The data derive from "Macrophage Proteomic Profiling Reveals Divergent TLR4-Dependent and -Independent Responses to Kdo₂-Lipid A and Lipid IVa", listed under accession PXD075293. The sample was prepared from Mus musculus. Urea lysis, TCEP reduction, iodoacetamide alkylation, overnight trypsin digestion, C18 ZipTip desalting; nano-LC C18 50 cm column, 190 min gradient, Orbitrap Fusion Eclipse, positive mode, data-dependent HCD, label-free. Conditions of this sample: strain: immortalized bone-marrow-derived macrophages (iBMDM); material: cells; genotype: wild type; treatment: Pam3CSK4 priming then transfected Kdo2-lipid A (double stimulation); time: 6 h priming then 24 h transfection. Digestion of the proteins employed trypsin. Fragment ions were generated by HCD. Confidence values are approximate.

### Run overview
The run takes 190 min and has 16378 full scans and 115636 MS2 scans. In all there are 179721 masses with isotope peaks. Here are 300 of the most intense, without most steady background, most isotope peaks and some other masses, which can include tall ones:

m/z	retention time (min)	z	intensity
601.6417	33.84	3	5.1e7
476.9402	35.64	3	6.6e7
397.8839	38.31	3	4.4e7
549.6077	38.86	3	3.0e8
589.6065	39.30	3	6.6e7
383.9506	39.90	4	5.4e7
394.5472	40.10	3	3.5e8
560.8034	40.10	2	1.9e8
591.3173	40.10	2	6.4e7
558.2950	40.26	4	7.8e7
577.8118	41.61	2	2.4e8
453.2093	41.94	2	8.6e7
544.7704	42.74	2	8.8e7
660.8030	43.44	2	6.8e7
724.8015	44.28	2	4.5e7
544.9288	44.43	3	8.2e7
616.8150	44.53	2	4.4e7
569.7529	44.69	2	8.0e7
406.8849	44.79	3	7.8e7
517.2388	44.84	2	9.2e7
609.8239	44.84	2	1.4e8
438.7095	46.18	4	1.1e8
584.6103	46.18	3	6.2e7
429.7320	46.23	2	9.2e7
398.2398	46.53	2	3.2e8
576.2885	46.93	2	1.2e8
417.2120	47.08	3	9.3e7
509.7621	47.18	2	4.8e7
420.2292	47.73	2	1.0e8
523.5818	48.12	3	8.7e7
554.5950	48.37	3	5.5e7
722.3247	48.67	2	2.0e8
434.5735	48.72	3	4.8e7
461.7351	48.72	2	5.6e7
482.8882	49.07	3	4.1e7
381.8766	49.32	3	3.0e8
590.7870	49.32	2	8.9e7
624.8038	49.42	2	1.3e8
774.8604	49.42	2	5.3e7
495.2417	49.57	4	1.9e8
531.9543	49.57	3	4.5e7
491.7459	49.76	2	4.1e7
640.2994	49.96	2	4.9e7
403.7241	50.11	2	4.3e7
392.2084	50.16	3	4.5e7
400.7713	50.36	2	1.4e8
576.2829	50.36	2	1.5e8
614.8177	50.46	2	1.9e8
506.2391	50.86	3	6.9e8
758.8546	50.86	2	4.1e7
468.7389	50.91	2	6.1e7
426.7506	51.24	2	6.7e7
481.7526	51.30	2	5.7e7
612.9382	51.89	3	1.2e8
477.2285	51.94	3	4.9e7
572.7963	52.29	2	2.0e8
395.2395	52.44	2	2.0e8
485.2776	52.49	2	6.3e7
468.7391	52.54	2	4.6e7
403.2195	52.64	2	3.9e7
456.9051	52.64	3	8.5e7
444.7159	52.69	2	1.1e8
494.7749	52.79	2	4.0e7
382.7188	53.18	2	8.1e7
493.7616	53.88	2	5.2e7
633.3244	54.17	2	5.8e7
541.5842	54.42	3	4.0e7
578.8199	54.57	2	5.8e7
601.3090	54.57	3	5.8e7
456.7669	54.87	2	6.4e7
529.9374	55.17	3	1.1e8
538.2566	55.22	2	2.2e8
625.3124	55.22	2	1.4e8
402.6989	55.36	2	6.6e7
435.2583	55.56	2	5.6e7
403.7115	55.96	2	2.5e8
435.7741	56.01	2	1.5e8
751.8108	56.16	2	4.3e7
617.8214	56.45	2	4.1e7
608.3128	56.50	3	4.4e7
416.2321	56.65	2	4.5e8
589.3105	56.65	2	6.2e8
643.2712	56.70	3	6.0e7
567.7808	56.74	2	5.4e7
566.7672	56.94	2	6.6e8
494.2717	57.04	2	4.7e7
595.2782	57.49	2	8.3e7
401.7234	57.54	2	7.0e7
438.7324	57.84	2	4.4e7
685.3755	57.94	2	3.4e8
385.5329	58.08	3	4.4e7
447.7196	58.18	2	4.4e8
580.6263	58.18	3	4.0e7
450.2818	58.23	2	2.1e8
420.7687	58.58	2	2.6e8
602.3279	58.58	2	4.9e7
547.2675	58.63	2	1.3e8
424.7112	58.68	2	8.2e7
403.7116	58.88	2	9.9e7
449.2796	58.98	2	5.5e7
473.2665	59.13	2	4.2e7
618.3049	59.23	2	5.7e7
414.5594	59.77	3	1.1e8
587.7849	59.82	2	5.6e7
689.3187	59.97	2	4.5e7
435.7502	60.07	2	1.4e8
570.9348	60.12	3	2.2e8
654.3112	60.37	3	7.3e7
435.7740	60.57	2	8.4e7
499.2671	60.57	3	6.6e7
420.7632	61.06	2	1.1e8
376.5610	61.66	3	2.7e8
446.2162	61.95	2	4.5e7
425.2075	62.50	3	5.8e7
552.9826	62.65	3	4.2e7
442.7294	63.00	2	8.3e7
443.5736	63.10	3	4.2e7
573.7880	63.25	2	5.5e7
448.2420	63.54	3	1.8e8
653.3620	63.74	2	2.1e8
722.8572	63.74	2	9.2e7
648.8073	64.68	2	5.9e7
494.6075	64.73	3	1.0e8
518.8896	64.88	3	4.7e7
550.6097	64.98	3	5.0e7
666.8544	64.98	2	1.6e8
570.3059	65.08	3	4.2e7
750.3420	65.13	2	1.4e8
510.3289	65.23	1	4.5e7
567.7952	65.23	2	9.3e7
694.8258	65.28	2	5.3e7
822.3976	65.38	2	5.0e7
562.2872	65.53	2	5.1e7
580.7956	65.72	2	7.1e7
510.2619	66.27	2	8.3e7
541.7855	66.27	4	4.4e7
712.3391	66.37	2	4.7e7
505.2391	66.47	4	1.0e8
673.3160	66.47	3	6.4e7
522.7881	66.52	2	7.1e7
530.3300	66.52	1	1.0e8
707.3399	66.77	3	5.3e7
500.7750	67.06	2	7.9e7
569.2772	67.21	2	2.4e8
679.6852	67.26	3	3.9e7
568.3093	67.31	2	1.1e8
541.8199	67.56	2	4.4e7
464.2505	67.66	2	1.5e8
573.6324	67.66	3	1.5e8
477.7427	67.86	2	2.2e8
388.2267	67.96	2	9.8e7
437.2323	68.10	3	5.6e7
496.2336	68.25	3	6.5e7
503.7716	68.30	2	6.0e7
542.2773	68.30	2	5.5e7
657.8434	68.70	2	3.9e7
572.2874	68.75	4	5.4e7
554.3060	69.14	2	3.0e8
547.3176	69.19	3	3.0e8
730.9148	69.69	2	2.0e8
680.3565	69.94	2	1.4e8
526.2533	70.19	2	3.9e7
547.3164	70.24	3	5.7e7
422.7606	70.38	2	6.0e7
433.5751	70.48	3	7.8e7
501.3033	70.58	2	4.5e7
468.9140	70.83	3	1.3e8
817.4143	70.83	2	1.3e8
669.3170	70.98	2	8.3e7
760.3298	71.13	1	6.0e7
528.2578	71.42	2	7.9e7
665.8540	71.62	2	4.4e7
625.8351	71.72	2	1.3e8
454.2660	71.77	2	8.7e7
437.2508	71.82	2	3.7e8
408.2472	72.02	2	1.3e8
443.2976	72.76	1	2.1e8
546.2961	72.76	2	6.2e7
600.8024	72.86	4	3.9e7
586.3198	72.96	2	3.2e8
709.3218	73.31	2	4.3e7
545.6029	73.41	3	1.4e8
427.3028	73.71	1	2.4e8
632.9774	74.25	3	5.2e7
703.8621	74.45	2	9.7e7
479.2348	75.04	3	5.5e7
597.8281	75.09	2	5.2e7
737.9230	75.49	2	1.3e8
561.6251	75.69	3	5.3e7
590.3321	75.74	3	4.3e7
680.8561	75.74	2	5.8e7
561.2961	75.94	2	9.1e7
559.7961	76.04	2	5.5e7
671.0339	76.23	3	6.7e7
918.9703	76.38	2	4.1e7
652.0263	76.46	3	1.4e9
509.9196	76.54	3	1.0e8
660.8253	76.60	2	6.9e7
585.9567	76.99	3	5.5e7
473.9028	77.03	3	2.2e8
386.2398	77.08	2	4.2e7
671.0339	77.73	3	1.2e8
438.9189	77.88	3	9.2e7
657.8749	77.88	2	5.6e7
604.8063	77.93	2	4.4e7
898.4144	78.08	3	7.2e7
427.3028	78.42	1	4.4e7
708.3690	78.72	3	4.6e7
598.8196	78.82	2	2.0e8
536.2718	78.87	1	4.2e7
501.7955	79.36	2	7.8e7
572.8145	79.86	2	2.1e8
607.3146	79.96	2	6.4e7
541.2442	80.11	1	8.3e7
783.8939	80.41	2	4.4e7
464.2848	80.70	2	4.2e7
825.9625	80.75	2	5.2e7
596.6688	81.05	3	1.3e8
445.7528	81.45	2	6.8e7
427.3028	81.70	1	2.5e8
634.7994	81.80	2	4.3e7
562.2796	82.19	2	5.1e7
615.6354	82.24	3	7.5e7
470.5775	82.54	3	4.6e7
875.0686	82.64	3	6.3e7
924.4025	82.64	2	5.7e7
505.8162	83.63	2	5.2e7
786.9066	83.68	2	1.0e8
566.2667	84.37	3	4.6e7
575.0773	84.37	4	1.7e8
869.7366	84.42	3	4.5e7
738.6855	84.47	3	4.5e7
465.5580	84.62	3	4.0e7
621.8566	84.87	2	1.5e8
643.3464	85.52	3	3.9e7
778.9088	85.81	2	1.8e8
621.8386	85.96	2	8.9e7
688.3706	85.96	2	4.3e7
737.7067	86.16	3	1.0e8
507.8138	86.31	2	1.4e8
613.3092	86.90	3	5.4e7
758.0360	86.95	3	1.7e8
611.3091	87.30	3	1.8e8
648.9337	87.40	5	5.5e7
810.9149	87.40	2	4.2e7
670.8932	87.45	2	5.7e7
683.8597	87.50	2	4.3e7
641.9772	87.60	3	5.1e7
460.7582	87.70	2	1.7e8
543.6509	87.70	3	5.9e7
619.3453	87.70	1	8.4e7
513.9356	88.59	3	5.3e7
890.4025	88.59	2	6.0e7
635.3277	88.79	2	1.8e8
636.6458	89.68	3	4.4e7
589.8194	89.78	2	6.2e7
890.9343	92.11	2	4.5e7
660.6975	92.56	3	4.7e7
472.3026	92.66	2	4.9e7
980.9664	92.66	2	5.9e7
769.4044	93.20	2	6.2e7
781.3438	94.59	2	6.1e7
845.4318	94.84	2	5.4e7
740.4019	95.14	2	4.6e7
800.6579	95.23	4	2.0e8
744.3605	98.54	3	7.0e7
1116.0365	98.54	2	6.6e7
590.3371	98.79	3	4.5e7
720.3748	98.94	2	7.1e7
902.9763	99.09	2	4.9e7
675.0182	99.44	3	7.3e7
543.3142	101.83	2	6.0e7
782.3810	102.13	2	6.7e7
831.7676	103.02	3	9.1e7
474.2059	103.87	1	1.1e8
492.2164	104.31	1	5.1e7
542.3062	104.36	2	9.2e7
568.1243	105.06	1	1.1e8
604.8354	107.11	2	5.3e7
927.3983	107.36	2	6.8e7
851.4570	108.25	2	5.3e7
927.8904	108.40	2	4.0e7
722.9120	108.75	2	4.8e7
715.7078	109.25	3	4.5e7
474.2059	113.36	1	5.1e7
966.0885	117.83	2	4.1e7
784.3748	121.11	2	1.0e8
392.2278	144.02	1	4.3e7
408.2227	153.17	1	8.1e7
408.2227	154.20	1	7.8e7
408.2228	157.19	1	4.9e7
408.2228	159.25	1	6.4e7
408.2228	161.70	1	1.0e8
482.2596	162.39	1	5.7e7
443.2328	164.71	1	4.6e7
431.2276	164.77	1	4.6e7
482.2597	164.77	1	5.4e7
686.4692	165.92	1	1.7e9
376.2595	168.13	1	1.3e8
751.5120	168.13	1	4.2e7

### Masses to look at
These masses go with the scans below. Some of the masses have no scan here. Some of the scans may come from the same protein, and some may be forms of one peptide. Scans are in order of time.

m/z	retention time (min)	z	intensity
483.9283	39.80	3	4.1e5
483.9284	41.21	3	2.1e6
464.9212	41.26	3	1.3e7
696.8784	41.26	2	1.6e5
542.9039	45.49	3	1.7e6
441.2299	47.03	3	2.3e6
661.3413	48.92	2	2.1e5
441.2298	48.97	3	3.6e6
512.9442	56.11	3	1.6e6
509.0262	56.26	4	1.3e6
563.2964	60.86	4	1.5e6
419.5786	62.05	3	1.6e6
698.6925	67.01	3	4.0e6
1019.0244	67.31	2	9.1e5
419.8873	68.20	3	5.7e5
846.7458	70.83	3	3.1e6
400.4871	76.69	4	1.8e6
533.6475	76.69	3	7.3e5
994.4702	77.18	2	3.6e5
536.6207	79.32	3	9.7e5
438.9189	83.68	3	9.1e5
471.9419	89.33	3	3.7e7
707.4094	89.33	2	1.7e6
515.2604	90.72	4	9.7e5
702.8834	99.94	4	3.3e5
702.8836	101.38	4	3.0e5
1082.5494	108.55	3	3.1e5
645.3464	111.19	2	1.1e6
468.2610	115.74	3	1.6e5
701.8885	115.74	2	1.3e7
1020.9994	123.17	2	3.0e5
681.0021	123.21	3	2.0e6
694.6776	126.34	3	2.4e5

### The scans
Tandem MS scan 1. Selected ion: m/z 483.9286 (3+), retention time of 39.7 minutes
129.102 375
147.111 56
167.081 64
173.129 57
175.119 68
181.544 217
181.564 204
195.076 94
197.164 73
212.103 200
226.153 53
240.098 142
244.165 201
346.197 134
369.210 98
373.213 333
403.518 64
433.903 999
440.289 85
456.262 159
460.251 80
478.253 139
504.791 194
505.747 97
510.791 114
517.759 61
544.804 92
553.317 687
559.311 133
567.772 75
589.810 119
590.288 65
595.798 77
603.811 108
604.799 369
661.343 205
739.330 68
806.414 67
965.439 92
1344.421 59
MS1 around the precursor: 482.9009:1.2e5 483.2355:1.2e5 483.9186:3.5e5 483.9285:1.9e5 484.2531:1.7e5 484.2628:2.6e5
Putative peptide: KISSDLDGH(cam)PVPK
Estimated probability: 0.70
Next best: something else (0.30)
Protein: Transketolase (Tkt, P40142), if the peptide is right
Peak identities: y1-H2O = 129.102, y1 = 147.111, y2-H2O = 226.153, y2 = 244.165, y6^2 = 346.197, y4 = 440.289, y8^2 = 460.251, precursor-NH3^3 = 478.253, b9^2 = 505.747, y9^2 = 517.759, y11-H2O^2 = 595.798, b11^2 = 603.811, y11^2 = 604.799, y12^2 = 661.343, y7 = 806.414

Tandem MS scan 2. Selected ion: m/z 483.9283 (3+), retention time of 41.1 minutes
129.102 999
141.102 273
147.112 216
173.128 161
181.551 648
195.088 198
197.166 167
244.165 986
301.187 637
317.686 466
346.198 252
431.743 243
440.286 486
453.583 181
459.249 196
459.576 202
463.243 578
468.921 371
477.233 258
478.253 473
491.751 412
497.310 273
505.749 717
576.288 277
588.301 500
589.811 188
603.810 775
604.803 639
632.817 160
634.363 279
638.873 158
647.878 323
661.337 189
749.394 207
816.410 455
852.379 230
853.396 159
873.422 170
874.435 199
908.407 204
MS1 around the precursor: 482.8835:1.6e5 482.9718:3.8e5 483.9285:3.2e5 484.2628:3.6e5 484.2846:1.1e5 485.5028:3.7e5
Putative peptide: KISSD(cam)LDGHPVPK
Estimated probability: 0.50
Next best: K(cam)ISSDLDGHPVPK (0.15); something else (0.35)
Protein: Transketolase (Tkt, P40142), if the peptide is right
Peak identities (best match): y1-H2O = 129.102, y1 = 147.112, int GH = 195.088, y2 = 244.165, y6^2 = 317.686, y8^2 = 431.743, y4 = 440.286, precursor-NH3^3 = 478.253, b9^2 = 505.749, b5 = 588.301, b11^2 = 603.810, y11^2 = 604.803, y6 = 634.363, y12^2 = 661.337, y7 = 749.394, b7 = 816.410, b8 = 873.422

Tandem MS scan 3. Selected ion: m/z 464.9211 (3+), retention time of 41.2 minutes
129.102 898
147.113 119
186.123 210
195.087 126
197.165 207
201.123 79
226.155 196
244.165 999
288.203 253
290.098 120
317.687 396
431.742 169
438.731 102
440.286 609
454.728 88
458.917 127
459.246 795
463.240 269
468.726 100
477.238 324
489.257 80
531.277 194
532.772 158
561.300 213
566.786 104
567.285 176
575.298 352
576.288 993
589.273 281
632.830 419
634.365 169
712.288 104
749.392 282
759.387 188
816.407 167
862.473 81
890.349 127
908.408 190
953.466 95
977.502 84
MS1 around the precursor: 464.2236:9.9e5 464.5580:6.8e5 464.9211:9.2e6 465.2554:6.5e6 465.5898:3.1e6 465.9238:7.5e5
Putative peptide: KISSDLDGHPVPK
Estimated probability: 0.99
Next best: none
Protein: Transketolase (Tkt, P40142)
Peak identities: y1-H2O = 129.102, y1 = 147.113, int GH = 195.087, int IS = 201.123, y2-H2O = 226.155, y2 = 244.165, int SSD = 290.098, y6^2 = 317.687, y8^2 = 431.742, y4 = 440.286, precursor-H2O^3 = 458.917, precursor-NH3^3 = 459.246, b9-NH3^2 = 468.726, b9^2 = 477.238, y9^2 = 489.257, b5 = 531.277, y10^2 = 532.772, b11-NH3^2 = 566.786, y11-H2O^2 = 567.285, b11^2 = 575.298, y11^2 = 576.288, y12^2 = 632.830, y6 = 634.365, y7 = 749.392, b7 = 759.387, b8 = 816.407, y8 = 862.473, b9 = 953.466, y9 = 977.502

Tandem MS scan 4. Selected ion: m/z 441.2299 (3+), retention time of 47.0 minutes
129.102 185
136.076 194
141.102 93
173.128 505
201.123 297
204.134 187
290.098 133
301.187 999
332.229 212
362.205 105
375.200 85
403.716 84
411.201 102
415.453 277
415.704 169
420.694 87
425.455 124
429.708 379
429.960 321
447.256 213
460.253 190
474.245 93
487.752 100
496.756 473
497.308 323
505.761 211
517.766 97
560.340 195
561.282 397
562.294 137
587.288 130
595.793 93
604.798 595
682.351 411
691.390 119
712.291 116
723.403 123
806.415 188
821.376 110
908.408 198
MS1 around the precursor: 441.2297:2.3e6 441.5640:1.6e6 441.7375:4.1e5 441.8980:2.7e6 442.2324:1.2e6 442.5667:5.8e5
Putative peptide: unidentified

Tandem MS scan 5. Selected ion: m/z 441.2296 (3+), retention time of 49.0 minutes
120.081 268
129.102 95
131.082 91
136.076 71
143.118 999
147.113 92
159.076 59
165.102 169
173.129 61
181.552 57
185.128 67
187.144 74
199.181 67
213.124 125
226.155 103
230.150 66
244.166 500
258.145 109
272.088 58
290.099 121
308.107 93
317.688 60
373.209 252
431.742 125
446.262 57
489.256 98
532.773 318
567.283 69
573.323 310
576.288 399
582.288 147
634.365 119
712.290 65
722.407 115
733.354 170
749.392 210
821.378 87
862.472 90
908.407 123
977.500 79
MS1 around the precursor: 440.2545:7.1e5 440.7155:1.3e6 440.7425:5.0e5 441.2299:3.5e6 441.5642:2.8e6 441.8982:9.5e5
Compared with scan 3, this peptide measures about 71.07 Da lighter. The peaks in common include scan 3's y6^2, y7, y8, y8^2, y9, y9^2, y10^2 and y11^2.
Putative peptide: (cam)-ISSDLDGHPVPK
Estimated probability: 0.85
Next best: something else (0.15)
Protein: Transketolase (Tkt, P40142)
Peak identities: y1-H2O = 129.102, a1 = 143.118, y1 = 147.113, y2-H2O = 226.155, a2 = 230.150, y2 = 244.166, b2 = 258.145, int SSD-H2O = 272.088, int SSD = 290.099, y6^2 = 317.688, y8^2 = 431.742, y9^2 = 489.256, y10^2 = 532.773, y11-H2O^2 = 567.283, y11^2 = 576.288, y6 = 634.365, y7 = 749.392, y8 = 862.472, y9 = 977.500

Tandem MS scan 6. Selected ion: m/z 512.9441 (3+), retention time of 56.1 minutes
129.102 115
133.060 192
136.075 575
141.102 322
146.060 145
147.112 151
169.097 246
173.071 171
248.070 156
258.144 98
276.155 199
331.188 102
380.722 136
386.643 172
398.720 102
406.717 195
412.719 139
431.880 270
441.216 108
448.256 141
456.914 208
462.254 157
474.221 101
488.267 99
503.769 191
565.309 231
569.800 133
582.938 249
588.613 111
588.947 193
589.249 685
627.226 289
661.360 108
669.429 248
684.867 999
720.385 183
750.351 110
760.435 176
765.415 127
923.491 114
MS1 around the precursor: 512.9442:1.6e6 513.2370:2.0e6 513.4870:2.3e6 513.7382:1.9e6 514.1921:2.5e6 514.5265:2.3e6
Putative peptide: PAPLQHQVDIYQK
Estimated probability: 0.80
Next best: something else (0.20)
Protein: Transketolase (Tkt, P40142), if the peptide is right
Peak identities: y1-H2O = 129.102, imm. Y = 136.075, a2 = 141.102, y1 = 147.112, b2 = 169.097, y2-NH3 = 258.144, y11^3 = 456.914, y11^2 = 684.867, y12^2 = 720.385, y6 = 765.415

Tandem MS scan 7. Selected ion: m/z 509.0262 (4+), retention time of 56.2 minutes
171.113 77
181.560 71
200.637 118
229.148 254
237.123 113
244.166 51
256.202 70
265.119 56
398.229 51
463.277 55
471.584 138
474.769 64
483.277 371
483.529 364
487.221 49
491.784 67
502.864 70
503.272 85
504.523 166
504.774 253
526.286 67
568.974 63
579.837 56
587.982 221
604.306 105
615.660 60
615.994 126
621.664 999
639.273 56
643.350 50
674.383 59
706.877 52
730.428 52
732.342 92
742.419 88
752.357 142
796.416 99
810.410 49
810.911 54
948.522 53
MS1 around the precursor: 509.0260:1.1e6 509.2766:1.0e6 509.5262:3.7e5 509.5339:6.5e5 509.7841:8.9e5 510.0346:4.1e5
Putative peptide: GITGIEDKEAWHGK(cam)PLPK
Estimated probability: 0.10
Next best: GITGIEDK(cam)EAWHGKPLPK (0.10); GITGIEDKEAWH(cam)GKPLPK (0.10); GITGIEDKE(cam)AWHGKPLPK (0.05); something else (0.65)
Protein: Transketolase (Tkt, P40142), if the peptide is right
Peak identities (best match): b2 = 171.113, y2 = 244.166, precursor-H2O^4 = 504.523, precursor-NH3^4 = 504.774, y14^3 = 568.974, y15^3 = 587.982, y16^3 = 621.664, y11^2 = 674.383, y13^2 = 796.416

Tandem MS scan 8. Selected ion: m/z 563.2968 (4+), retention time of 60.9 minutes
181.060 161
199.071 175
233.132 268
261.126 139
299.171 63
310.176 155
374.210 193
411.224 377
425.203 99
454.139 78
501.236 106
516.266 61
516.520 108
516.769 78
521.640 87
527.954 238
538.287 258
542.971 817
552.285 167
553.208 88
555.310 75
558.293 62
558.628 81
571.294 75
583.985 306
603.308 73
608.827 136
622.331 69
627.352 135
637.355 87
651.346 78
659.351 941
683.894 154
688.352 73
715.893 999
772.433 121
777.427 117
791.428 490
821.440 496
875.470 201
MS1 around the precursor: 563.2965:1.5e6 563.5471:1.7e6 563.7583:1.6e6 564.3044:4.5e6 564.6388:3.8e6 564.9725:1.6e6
Putative peptide: LGQSDPAPLQHQVDIYQK(cam)R
Estimated probability: 0.25
Next best: LGQSDPAPLQH(cam)QVDIYQKR (0.05); something else (0.70)
Protein: Transketolase (Tkt, P40142), if the peptide is right
Peak identities (best match): b3 = 299.171, y5-NH3^2 = 374.210, b5 = 501.236, y12^3 = 527.954, y14^3 = 583.985, y9^2 = 622.331, y12^2 = 791.428, y14^2 = 875.470

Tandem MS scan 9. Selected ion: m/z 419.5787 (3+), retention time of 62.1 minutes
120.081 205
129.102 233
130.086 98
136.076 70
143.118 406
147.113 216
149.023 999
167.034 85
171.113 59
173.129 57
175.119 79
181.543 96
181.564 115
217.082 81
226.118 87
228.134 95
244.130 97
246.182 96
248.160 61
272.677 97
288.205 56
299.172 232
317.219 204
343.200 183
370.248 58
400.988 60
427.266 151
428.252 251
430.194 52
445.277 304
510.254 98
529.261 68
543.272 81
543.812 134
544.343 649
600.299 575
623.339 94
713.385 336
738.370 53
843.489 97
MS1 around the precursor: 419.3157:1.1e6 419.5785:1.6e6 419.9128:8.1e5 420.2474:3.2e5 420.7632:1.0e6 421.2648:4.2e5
Putative peptide: GIDKDAIVQAVK
Estimated probability: 0.99
Next best: none
Protein: Transketolase (Tkt, P40142)
Peak identities: y1-H2O = 129.102, y1-NH3 = 130.086, a2 = 143.118, y1 = 147.113, b2 = 171.113, int VQ = 228.134, int DK = 244.130, y2 = 246.182, y5^2 = 272.677, int VQA = 299.172, y3 = 317.219, y4-H2O = 427.266, y4-NH3 = 428.252, int DKDA = 430.194, y4 = 445.277, b5 = 529.261, y10^2 = 543.812, y5 = 544.343, b6 = 600.299, b7 = 713.385, y8 = 843.489

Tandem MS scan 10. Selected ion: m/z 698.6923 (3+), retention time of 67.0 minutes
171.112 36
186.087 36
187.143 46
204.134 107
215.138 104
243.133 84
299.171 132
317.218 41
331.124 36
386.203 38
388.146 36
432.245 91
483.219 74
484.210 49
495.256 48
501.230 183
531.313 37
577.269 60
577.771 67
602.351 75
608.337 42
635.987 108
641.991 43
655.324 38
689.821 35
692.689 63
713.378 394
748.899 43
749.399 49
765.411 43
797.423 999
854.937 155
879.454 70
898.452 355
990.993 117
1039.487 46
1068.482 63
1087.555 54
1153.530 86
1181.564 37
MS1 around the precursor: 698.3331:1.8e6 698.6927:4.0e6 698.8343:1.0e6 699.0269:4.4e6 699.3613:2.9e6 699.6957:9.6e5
Putative peptide: none found

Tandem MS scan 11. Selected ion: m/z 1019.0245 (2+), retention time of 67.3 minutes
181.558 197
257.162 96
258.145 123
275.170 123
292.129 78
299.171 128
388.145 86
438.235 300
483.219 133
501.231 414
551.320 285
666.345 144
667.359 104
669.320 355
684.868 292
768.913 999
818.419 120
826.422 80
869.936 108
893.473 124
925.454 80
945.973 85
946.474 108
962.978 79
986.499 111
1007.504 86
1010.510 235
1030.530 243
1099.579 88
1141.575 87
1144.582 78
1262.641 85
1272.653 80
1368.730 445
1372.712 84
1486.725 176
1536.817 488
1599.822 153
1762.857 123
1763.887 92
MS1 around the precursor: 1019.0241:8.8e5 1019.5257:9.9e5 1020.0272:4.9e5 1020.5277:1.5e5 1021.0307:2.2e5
Putative peptide: LGQSDPAPLQHQVDIYQK
Estimated probability: 0.99
Next best: none
Protein: Transketolase (Tkt, P40142)
Peak identities: y2-H2O = 257.162, y2-NH3 = 258.145, y2 = 275.170, int YQ = 292.129, b3 = 299.171, int GQSD = 388.145, y3 = 438.235, b5-H2O = 483.219, b5 = 501.231, y4 = 551.320, y5 = 666.345, b7 = 669.320, y11^2 = 684.868, y13^2 = 768.913, y14^2 = 826.422, y15^2 = 869.936, y7 = 893.473, y16-NH3^2 = 925.454, b17^2 = 945.973, b17^2 isotope = 946.474, b10 = 1007.504, precursor-NH3^2 = 1010.510, y8 = 1030.530, y9-NH3 = 1141.575, b11 = 1144.582, y11 = 1368.730, b14 = 1486.725, y13 = 1536.817, b15 = 1599.822, b16 = 1762.857

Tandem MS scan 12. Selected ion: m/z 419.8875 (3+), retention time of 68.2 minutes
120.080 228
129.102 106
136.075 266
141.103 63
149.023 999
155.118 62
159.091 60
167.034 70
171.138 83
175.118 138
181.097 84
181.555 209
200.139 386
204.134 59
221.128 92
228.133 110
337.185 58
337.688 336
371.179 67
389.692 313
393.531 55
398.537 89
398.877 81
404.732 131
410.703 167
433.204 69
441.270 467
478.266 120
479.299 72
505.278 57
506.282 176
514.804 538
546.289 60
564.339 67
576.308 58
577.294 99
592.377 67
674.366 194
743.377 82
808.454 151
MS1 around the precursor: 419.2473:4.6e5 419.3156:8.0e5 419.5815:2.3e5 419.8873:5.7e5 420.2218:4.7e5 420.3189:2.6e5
Putative peptide: NSTFSELFK(cam)K
Estimated probability: 0.30
Next best: NSTFSELFKK(cam) (0.10); something else (0.60)
Protein: Transketolase (Tkt, P40142), if the peptide is right
Peak identities (best match): imm. F = 120.080, y1-H2O = 129.102, y6^2 = 404.732, y7^2 = 478.266, y3 = 479.299, y4 = 592.377, y6 = 808.454

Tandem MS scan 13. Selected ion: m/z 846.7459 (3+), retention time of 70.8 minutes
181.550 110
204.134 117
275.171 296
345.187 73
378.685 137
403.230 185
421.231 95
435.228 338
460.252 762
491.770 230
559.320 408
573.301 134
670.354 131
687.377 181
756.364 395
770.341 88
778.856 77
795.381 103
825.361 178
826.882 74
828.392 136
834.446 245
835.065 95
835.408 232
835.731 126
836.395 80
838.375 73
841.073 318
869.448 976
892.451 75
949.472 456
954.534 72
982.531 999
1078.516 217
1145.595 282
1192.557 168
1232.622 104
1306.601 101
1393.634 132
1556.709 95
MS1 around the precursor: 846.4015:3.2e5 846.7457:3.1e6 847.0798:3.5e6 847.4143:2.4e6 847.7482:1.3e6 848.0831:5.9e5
Putative peptide: unknown

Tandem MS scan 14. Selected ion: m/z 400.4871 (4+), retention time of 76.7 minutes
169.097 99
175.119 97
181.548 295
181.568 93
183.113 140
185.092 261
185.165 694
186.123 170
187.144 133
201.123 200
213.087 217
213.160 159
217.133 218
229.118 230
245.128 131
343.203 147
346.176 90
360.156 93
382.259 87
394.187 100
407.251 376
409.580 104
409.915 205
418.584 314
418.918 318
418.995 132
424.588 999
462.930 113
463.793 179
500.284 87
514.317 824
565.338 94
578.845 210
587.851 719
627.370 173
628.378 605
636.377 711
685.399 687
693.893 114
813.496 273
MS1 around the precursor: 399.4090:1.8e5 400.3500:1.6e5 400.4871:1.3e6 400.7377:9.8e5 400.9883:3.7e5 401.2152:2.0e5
Putative peptide: VLDPFTIKPLD(cam)RK
Estimated probability: 0.45
Next best: VLDPFTIKPLDRK(cam) (0.20); VLDPFTIK(cam)PLDRK (0.05); something else (0.30)
Protein: Transketolase (Tkt, P40142), if the peptide is right
Peak identities (best match): int DP-CO = 185.092, a2 = 185.165, int LD-CO = 201.123, int DP = 213.087, b2 = 213.160, int PF-CO = 217.133, int LD = 229.118, int PF = 245.128, y5^2 = 343.203, int PFT = 346.176, int DPF = 360.156, y6^2 = 407.251, y10^3 = 424.588, y11^3 = 462.930, y7^2 = 463.793, y8^2 = 514.317, y9-H2O^2 = 578.845, y9^2 = 587.851, y10-H2O^2 = 627.370, y10^2 = 636.377, y5 = 685.399, y11^2 = 693.893, y6 = 813.496

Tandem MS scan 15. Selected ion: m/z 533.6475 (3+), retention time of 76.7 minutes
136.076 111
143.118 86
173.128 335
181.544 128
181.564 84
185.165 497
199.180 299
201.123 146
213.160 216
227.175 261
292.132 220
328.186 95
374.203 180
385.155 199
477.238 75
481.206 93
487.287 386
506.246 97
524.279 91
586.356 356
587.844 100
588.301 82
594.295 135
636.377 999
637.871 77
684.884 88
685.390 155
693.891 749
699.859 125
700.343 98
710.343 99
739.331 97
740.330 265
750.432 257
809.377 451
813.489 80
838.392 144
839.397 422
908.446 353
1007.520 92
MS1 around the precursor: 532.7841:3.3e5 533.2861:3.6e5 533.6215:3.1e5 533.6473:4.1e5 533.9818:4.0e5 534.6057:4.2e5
Putative peptide: VLDPFTIKPLDRK(cam)
Estimated probability: 0.35
Next best: VLDPFTIKPLD(cam)RK (0.35); something else (0.30)
Protein: Transketolase (Tkt, P40142), if the peptide is right
Peak identities (best match): a2 = 185.165, b2 = 213.160, b3 = 328.186, y9^2 = 587.844, y10^2 = 636.377, y11-H2O^2 = 684.884, y5 = 685.390, y11^2 = 693.891, y12^2 = 750.432, y6 = 813.489

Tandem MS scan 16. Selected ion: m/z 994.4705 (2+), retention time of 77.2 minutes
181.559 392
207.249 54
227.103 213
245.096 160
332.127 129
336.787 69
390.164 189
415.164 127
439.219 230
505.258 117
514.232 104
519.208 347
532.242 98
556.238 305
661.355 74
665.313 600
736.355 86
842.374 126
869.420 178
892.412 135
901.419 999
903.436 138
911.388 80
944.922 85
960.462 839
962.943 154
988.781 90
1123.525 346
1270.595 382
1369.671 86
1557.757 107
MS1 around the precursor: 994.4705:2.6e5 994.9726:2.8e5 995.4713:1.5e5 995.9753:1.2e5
Putative peptide: SVPM(ox)STVFYPSDGVATE(cam)K
Estimated probability: 0.30
Next best: something else (0.70)
Protein: Transketolase (Tkt, P40142), if the peptide is right
Peak identities: int PM(ox) = 245.096, int PM(ox)S = 332.127, y4 = 505.258, int PM(ox)STV = 532.242, y6 = 661.355, y16-CH4SO^2 = 869.420, y16-H2O^2 = 892.412, y16^2 = 901.419, y9 = 960.462, y10 = 1123.525, y11 = 1270.595, y12 = 1369.671, y14 = 1557.757

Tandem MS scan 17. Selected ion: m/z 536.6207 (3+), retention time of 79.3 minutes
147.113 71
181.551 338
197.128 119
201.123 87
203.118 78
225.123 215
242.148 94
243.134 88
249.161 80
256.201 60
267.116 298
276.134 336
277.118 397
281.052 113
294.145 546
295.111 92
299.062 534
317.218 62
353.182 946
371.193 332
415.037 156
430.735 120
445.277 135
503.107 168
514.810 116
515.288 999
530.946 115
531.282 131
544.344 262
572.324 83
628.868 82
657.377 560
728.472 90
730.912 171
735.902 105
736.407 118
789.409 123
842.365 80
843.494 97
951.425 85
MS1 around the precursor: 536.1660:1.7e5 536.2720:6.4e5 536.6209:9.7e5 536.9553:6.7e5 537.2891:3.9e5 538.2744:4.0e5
Relative to scan 9, this peptide measures about 351.13 Da heavier. Recurring here: scan 9's y1, y3, y4, y5 and y8. Shifted by that mass: scan 9's b6 to 951.425 (b8 here).
Putative peptide: M(ox)FGIDK(cam)DAIVQAVK
Estimated probability: 0.85
Next best: something else (0.15)
Protein: Transketolase (Tkt, P40142)
Peak identities: y1 = 147.113, a2 = 267.116, b2 = 295.111, y3 = 317.218, y4 = 445.277, y9^2 = 514.810, precursor-CH4SO^3 = 515.288, precursor-NH3^3 = 530.946, precursor-NH3^3 isotope = 531.282, y5 = 544.344, y10^2 = 572.324, y11^2 = 628.868, y12^2 = 657.377, y7 = 728.472, y13^2 = 730.912, y8 = 843.494, b8 = 951.425

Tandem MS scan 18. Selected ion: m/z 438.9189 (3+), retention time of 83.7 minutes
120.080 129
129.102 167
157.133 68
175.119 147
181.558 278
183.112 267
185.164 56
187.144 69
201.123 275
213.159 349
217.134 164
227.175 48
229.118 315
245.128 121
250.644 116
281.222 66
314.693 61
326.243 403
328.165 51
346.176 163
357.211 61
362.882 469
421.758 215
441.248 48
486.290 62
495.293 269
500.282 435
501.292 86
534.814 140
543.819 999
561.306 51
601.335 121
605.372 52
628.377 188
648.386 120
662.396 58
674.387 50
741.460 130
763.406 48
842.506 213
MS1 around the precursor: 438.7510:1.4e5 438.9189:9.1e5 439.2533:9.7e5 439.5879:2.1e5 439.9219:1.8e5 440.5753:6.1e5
Putative peptide: LDPFTIKPLDR
Estimated probability: 0.99
Next best: none
Protein: Transketolase (Tkt, P40142)
Peak identities: imm. F = 120.080, y1 = 175.119, a2 = 201.123, int PF-CO = 217.134, b2 = 229.118, int PF = 245.128, y4^2 = 250.644, y5^2 = 314.693, int PFT-H2O = 328.165, int PFT = 346.176, y9^3 = 362.882, y7^2 = 421.758, y8-H2O^2 = 486.290, y8^2 = 495.293, y4 = 500.282, y9-H2O^2 = 534.814, y9^2 = 543.819, y10^2 = 601.335, y5 = 628.377, y6 = 741.460, y7 = 842.506

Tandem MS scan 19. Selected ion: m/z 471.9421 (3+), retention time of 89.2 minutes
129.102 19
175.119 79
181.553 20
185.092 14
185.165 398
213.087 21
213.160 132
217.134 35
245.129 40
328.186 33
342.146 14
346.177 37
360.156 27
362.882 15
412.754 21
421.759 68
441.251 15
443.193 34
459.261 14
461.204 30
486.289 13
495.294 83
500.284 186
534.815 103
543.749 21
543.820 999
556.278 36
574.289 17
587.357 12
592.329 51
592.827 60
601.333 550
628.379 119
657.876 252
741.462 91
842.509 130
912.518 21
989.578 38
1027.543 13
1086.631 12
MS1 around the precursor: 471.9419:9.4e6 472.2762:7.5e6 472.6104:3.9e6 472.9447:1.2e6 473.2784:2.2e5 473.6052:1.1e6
Compared with scan 18, the neutral mass is about 99.07 Da heavier. The peaks in common include that scan's y5, y6, y7, y7^2, y8^2, y9^2, y9^3 and y10^2. Shifted by that mass: that scan's b2 to 328.186 (b3 here).
Putative peptide: VLDPFTIKPLDR
Estimated probability: 0.99
Next best: none
Protein: Transketolase (Tkt, P40142)
Peak identities: y1 = 175.119, int DP-CO = 185.092, a2 = 185.165, int DP = 213.087, b2 = 213.160, int PF-CO = 217.134, int PF = 245.129, b3 = 328.186, int PFT = 346.177, int DPF = 360.156, y9^3 = 362.882, y7-H2O^2 = 412.754, y7^2 = 421.759, int PFTI = 459.261, int DPFT = 461.204, y8-H2O^2 = 486.289, y8^2 = 495.294, y4 = 500.284, y9-H2O^2 = 534.815, y9^2 = 543.820, int PFTIK = 587.357, y10-H2O^2 = 592.329, y10-H2O^2 isotope = 592.827, y10^2 = 601.333, y5 = 628.379, y11^2 = 657.876, y6 = 741.462, y7 = 842.509, y8 = 989.578, y9 = 1086.631

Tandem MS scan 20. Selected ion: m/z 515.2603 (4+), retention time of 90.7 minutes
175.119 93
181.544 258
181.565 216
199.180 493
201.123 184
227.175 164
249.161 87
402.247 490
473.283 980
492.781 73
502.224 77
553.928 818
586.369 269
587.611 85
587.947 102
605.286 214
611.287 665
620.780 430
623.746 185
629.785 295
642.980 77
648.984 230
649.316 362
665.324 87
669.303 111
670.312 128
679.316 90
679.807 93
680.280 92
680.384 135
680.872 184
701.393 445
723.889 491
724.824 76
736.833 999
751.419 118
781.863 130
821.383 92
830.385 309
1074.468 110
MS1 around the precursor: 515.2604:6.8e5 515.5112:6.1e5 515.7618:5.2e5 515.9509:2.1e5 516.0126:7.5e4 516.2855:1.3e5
Putative peptide: ILATPPQEDAPSVDIANIR plus a calcium ion in place of two protons (+37.947 Da), site not determined
Estimated probability: 0.90
Next best: none
Protein: Transketolase (Tkt, P40142)
Peak identities: y1 = 175.119, a2 = 199.180, b2 = 227.175, y3 = 402.247, y4 = 473.283, y9^2 = 492.781, y5 = 586.369, y12^2 = 669.303, y6 = 701.393, y13-NH3^2 = 724.824, y14^2 = 781.863, y15-H2O^2 = 821.383, y15^2 = 830.385, b10 = 1074.468

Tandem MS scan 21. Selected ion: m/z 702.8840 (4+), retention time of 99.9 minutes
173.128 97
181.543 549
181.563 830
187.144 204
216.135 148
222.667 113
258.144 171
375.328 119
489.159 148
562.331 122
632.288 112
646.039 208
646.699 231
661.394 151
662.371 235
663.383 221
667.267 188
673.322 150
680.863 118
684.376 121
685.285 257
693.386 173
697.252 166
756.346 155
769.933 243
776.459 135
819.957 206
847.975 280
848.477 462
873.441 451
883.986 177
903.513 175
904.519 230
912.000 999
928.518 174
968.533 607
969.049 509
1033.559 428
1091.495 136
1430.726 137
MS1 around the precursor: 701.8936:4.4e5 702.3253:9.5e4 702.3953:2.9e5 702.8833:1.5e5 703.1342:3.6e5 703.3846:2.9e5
Putative peptide: SKDDQVTVIGAGVTLHEALAAAESLK(cam)K
Estimated probability: 0.20
Next best: SKDDQVTVIGAGVTLHEALAAAE(cam)SLKK (0.10); something else (0.70)
Protein: Transketolase (Tkt, P40142), if the peptide is right
Peak identities (best match): b2 = 216.135, int GVT = 258.144, y19^3 = 646.039, y5 = 661.394, b6 = 673.322, b7-H2O = 756.346, y14^2 = 769.933, y16^2 = 847.975, y16^2 isotope = 848.477, b8 = 873.441, y18^2 = 912.000, y19^2 = 968.533

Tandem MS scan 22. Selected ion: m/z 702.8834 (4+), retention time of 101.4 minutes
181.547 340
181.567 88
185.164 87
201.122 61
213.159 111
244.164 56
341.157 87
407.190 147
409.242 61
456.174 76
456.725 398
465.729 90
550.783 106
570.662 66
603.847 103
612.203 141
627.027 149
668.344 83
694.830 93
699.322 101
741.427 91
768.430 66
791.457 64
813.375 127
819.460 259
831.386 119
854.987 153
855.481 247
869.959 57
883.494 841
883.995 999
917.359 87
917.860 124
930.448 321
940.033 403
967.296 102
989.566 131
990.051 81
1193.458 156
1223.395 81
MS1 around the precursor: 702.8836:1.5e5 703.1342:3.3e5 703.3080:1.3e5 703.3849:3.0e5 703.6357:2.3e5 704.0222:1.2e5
Putative peptide: SK(cam)DDQVTVIGAGVTLHEALAAAESLKK
Estimated probability: 0.15
Next best: SKD(cam)DQVTVIGAGVTLHEALAAAESLKK (0.05); SKDD(cam)QVTVIGAGVTLHEALAAAESLKK (0.05); something else (0.75)
Protein: Transketolase (Tkt, P40142), if the peptide is right
Peak identities (best match): int VI-CO = 185.164, int VT = 201.122, int VI = 213.159, b7-H2O^2 = 407.190, y8^2 = 409.242, b8-H2O^2 = 456.725, b8^2 = 465.729, b10^2 = 550.783, y19^3 = 627.027, y14^2 = 741.427, b7-H2O = 813.375, y16^2 = 819.460, b7 = 831.386, y17^2 = 854.987, y17^2 isotope = 855.481, y18^2 = 883.494, y18^2 isotope = 883.995, b8 = 930.448, y19^2 = 940.033, y20^2 = 989.566

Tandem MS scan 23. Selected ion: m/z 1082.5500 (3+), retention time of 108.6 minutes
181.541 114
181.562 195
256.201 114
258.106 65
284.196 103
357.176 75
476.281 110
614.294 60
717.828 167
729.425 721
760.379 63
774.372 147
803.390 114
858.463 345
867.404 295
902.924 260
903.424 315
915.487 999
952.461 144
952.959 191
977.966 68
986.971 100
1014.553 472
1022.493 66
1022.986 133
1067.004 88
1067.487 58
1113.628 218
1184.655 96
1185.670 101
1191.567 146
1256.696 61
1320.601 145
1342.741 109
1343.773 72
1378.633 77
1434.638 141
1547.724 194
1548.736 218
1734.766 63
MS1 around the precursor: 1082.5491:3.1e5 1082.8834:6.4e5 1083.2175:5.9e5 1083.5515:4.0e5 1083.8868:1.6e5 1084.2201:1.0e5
Putative peptide: (cam)-ILTVEDHYYEGGIGEAVSAAVVGEPGVTVTR
Estimated probability: 0.35
Next best: ILTVEDH(cam)YYEGGIGEAVSAAVVGEPGVTVTR (0.10); something else (0.55)
Protein: Transketolase (Tkt, P40142), if the peptide is right
Peak identities (best match): a2 = 256.201, int GEA = 258.106, b2 = 284.196, int EGGI = 357.176, y4 = 476.281, b12^2 = 717.828, y7 = 729.425, b13^2 = 774.372, y8 = 858.463, b15^2 = 867.404, b16^2 = 902.924, b16^2 isotope = 903.424, y9 = 915.487, b17^2 = 952.461, b17^2 isotope = 952.959, b18-H2O^2 = 986.971, y10 = 1014.553, b19-H2O^2 = 1022.493, b19-H2O^2 isotope = 1022.986, b20^2 = 1067.004, y11 = 1113.628, y12 = 1184.655, b9 = 1191.567, b10 = 1320.601, y14 = 1342.741, b12 = 1434.638, b13 = 1547.724, b13 isotope = 1548.736

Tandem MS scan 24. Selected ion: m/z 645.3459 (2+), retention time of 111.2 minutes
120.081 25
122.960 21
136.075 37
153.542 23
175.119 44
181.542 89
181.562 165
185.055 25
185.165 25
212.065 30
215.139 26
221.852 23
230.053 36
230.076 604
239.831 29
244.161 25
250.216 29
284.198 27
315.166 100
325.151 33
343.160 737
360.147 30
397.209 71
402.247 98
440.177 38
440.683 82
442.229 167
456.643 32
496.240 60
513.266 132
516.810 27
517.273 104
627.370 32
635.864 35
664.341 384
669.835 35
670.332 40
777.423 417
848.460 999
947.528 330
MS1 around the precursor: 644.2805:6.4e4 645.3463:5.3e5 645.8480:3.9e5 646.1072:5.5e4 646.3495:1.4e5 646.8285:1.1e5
Putative peptide: DNLVAIFDINR
Estimated probability: 0.99
Next best: none
Protein: Transketolase (Tkt, P40142)
Peak identities: imm. F = 120.081, y1 = 175.119, b2-H2O = 212.065, b2 = 230.076, int LVA = 284.198, a3 = 315.166, b3-H2O = 325.151, b3 = 343.160, y3 = 402.247, b4 = 442.229, b5-NH3 = 496.240, b5 = 513.266, y4 = 517.273, y5 = 664.341, y6 = 777.423, y7 = 848.460, y8 = 947.528

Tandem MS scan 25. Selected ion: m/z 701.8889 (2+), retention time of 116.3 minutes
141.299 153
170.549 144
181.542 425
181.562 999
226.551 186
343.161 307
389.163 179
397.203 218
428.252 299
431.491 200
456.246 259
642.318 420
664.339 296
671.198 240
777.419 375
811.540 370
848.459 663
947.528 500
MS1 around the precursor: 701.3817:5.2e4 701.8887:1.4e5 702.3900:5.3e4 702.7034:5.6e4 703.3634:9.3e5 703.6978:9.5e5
Relative to scan 24, this peptide measures about 113.09 Da heavier. The peaks in common include that scan's y5, y6, y7 and y8. Moved by the same mass: scan 24's b2 to 343.161 (b3 here), b3 to 456.246 (b4 here).
Putative peptide: LDNLVAIFDINR
Estimated probability: 0.90
Next best: none
Protein: Transketolase (Tkt, P40142)
Peak identities: b3 = 343.161, a4 = 428.252, b4 = 456.246, y5 = 664.339, y6 = 777.419, y7 = 848.459, y8 = 947.528

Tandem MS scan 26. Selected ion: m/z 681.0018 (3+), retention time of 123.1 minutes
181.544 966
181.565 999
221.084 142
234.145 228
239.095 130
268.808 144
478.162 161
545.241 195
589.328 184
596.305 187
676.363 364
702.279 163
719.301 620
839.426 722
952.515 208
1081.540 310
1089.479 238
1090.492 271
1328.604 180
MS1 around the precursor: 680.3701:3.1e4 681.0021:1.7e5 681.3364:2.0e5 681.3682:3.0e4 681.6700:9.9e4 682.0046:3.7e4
Putative peptide: NM(diox)AEQIIQEIYSQVQSK
Estimated probability: 0.85
Next best: something else (0.15)
Protein: Transketolase (Tkt, P40142)
Peak identities: y2 = 234.145, b4 = 478.162, y5 = 589.328, y10-H2O^2 = 596.305, y6 = 676.363, b6-NH3 = 702.279, b6 = 719.301, y7 = 839.426, y8 = 952.515, y9 = 1081.540, b9 = 1089.479, b9 isotope = 1090.492

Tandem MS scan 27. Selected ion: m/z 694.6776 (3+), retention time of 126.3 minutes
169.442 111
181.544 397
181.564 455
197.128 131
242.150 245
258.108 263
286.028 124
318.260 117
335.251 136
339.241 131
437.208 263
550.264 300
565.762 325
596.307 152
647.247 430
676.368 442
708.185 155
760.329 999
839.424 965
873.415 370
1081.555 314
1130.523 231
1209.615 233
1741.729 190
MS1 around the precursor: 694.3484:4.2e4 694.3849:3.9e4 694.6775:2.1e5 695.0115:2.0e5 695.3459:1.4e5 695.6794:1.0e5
Putative peptide: (cam)-NM(ox)AEQIIQEIYSQVQSK
Estimated probability: 0.25
Next best: NM(ox)AE(cam)QIIQEIYSQVQSK (0.10); something else (0.65)
Protein: Transketolase (Tkt, P40142), if the peptide is right
Peak identities (best match): int QI = 242.150, int EQ = 258.108, y10-H2O^2 = 596.307, b5 = 647.247, y6 = 676.368, b6 = 760.329, y7 = 839.424, b7 = 873.415, y9 = 1081.555, b9 = 1130.523, y10 = 1209.615

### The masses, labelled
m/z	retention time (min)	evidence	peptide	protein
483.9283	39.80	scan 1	KISSDLDGH(cam)PVPK (uncertain)	Tkt, if the peptide is right
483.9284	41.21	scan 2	KISSD(cam)LDGHPVPK (uncertain)	Tkt, if the peptide is right
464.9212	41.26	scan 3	KISSDLDGHPVPK	Tkt
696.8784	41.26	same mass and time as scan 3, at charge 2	KISSDLDGHPVPK	Tkt
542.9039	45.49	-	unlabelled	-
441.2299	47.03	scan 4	unlabelled	-
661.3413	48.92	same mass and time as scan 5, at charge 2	(cam)-ISSDLDGHPVPK	Tkt
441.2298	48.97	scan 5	(cam)-ISSDLDGHPVPK	Tkt
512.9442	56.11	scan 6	PAPLQHQVDIYQK (uncertain)	Tkt, if the peptide is right
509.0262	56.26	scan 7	GITGIEDKEAWHGK(cam)PLPK (only a guess)	Tkt, if the peptide is right
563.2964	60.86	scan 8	LGQSDPAPLQHQVDIYQK(cam)R (only a guess)	Tkt, if the peptide is right
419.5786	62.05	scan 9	GIDKDAIVQAVK	Tkt
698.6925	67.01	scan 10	unlabelled	-
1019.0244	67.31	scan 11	LGQSDPAPLQHQVDIYQK	Tkt
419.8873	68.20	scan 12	NSTFSELFK(cam)K (only a guess)	Tkt, if the peptide is right
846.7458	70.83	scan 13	unlabelled	-
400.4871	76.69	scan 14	VLDPFTIKPLD(cam)RK (only a guess)	Tkt, if the peptide is right
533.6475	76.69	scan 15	VLDPFTIKPLDRK(cam) (only a guess)	Tkt, if the peptide is right
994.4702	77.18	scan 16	SVPM(ox)STVFYPSDGVATE(cam)K (only a guess)	Tkt, if the peptide is right
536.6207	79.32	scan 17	M(ox)FGIDK(cam)DAIVQAVK	Tkt
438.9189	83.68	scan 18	LDPFTIKPLDR	Tkt
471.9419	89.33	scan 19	VLDPFTIKPLDR	Tkt
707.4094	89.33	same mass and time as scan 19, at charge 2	VLDPFTIKPLDR	Tkt
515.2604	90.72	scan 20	ILATPPQEDAPSVDIANIR, carrying a calcium ion in place of two protons (+37.947 Da) at an undetermined site	Tkt
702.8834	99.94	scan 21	SKDDQVTVIGAGVTLHEALAAAESLK(cam)K (only a guess)	Tkt, if the peptide is right
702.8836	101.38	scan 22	SK(cam)DDQVTVIGAGVTLHEALAAAESLKK (only a guess)	Tkt, if the peptide is right
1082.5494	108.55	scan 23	(cam)-ILTVEDHYYEGGIGEAVSAAVVGEPGVTVTR (only a guess)	Tkt, if the peptide is right
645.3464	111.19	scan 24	DNLVAIFDINR	Tkt
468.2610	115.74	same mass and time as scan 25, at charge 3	LDNLVAIFDINR	Tkt
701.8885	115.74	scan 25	LDNLVAIFDINR	Tkt
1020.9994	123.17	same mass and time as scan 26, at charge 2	NM(diox)AEQIIQEIYSQVQSK	Tkt
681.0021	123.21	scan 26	NM(diox)AEQIIQEIYSQVQSK	Tkt
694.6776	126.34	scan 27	(cam)-NM(ox)AEQIIQEIYSQVQSK (only a guess)	Tkt, if the peptide is right

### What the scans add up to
- Scans 3, 5, 9, 11, 17, 18, 19, 20, 24, 25 and 26: 11 peptides of Transketolase (Tkt, P40142). These scans cover residues 102-114, 175-204, 265-281, 284-302, 531-542 and 604-617 of its 623 residues. Scans 1, 2, 6, 7, 8, 12, 14, 15, 16, 21, 22, 23 and 27 may belong here too.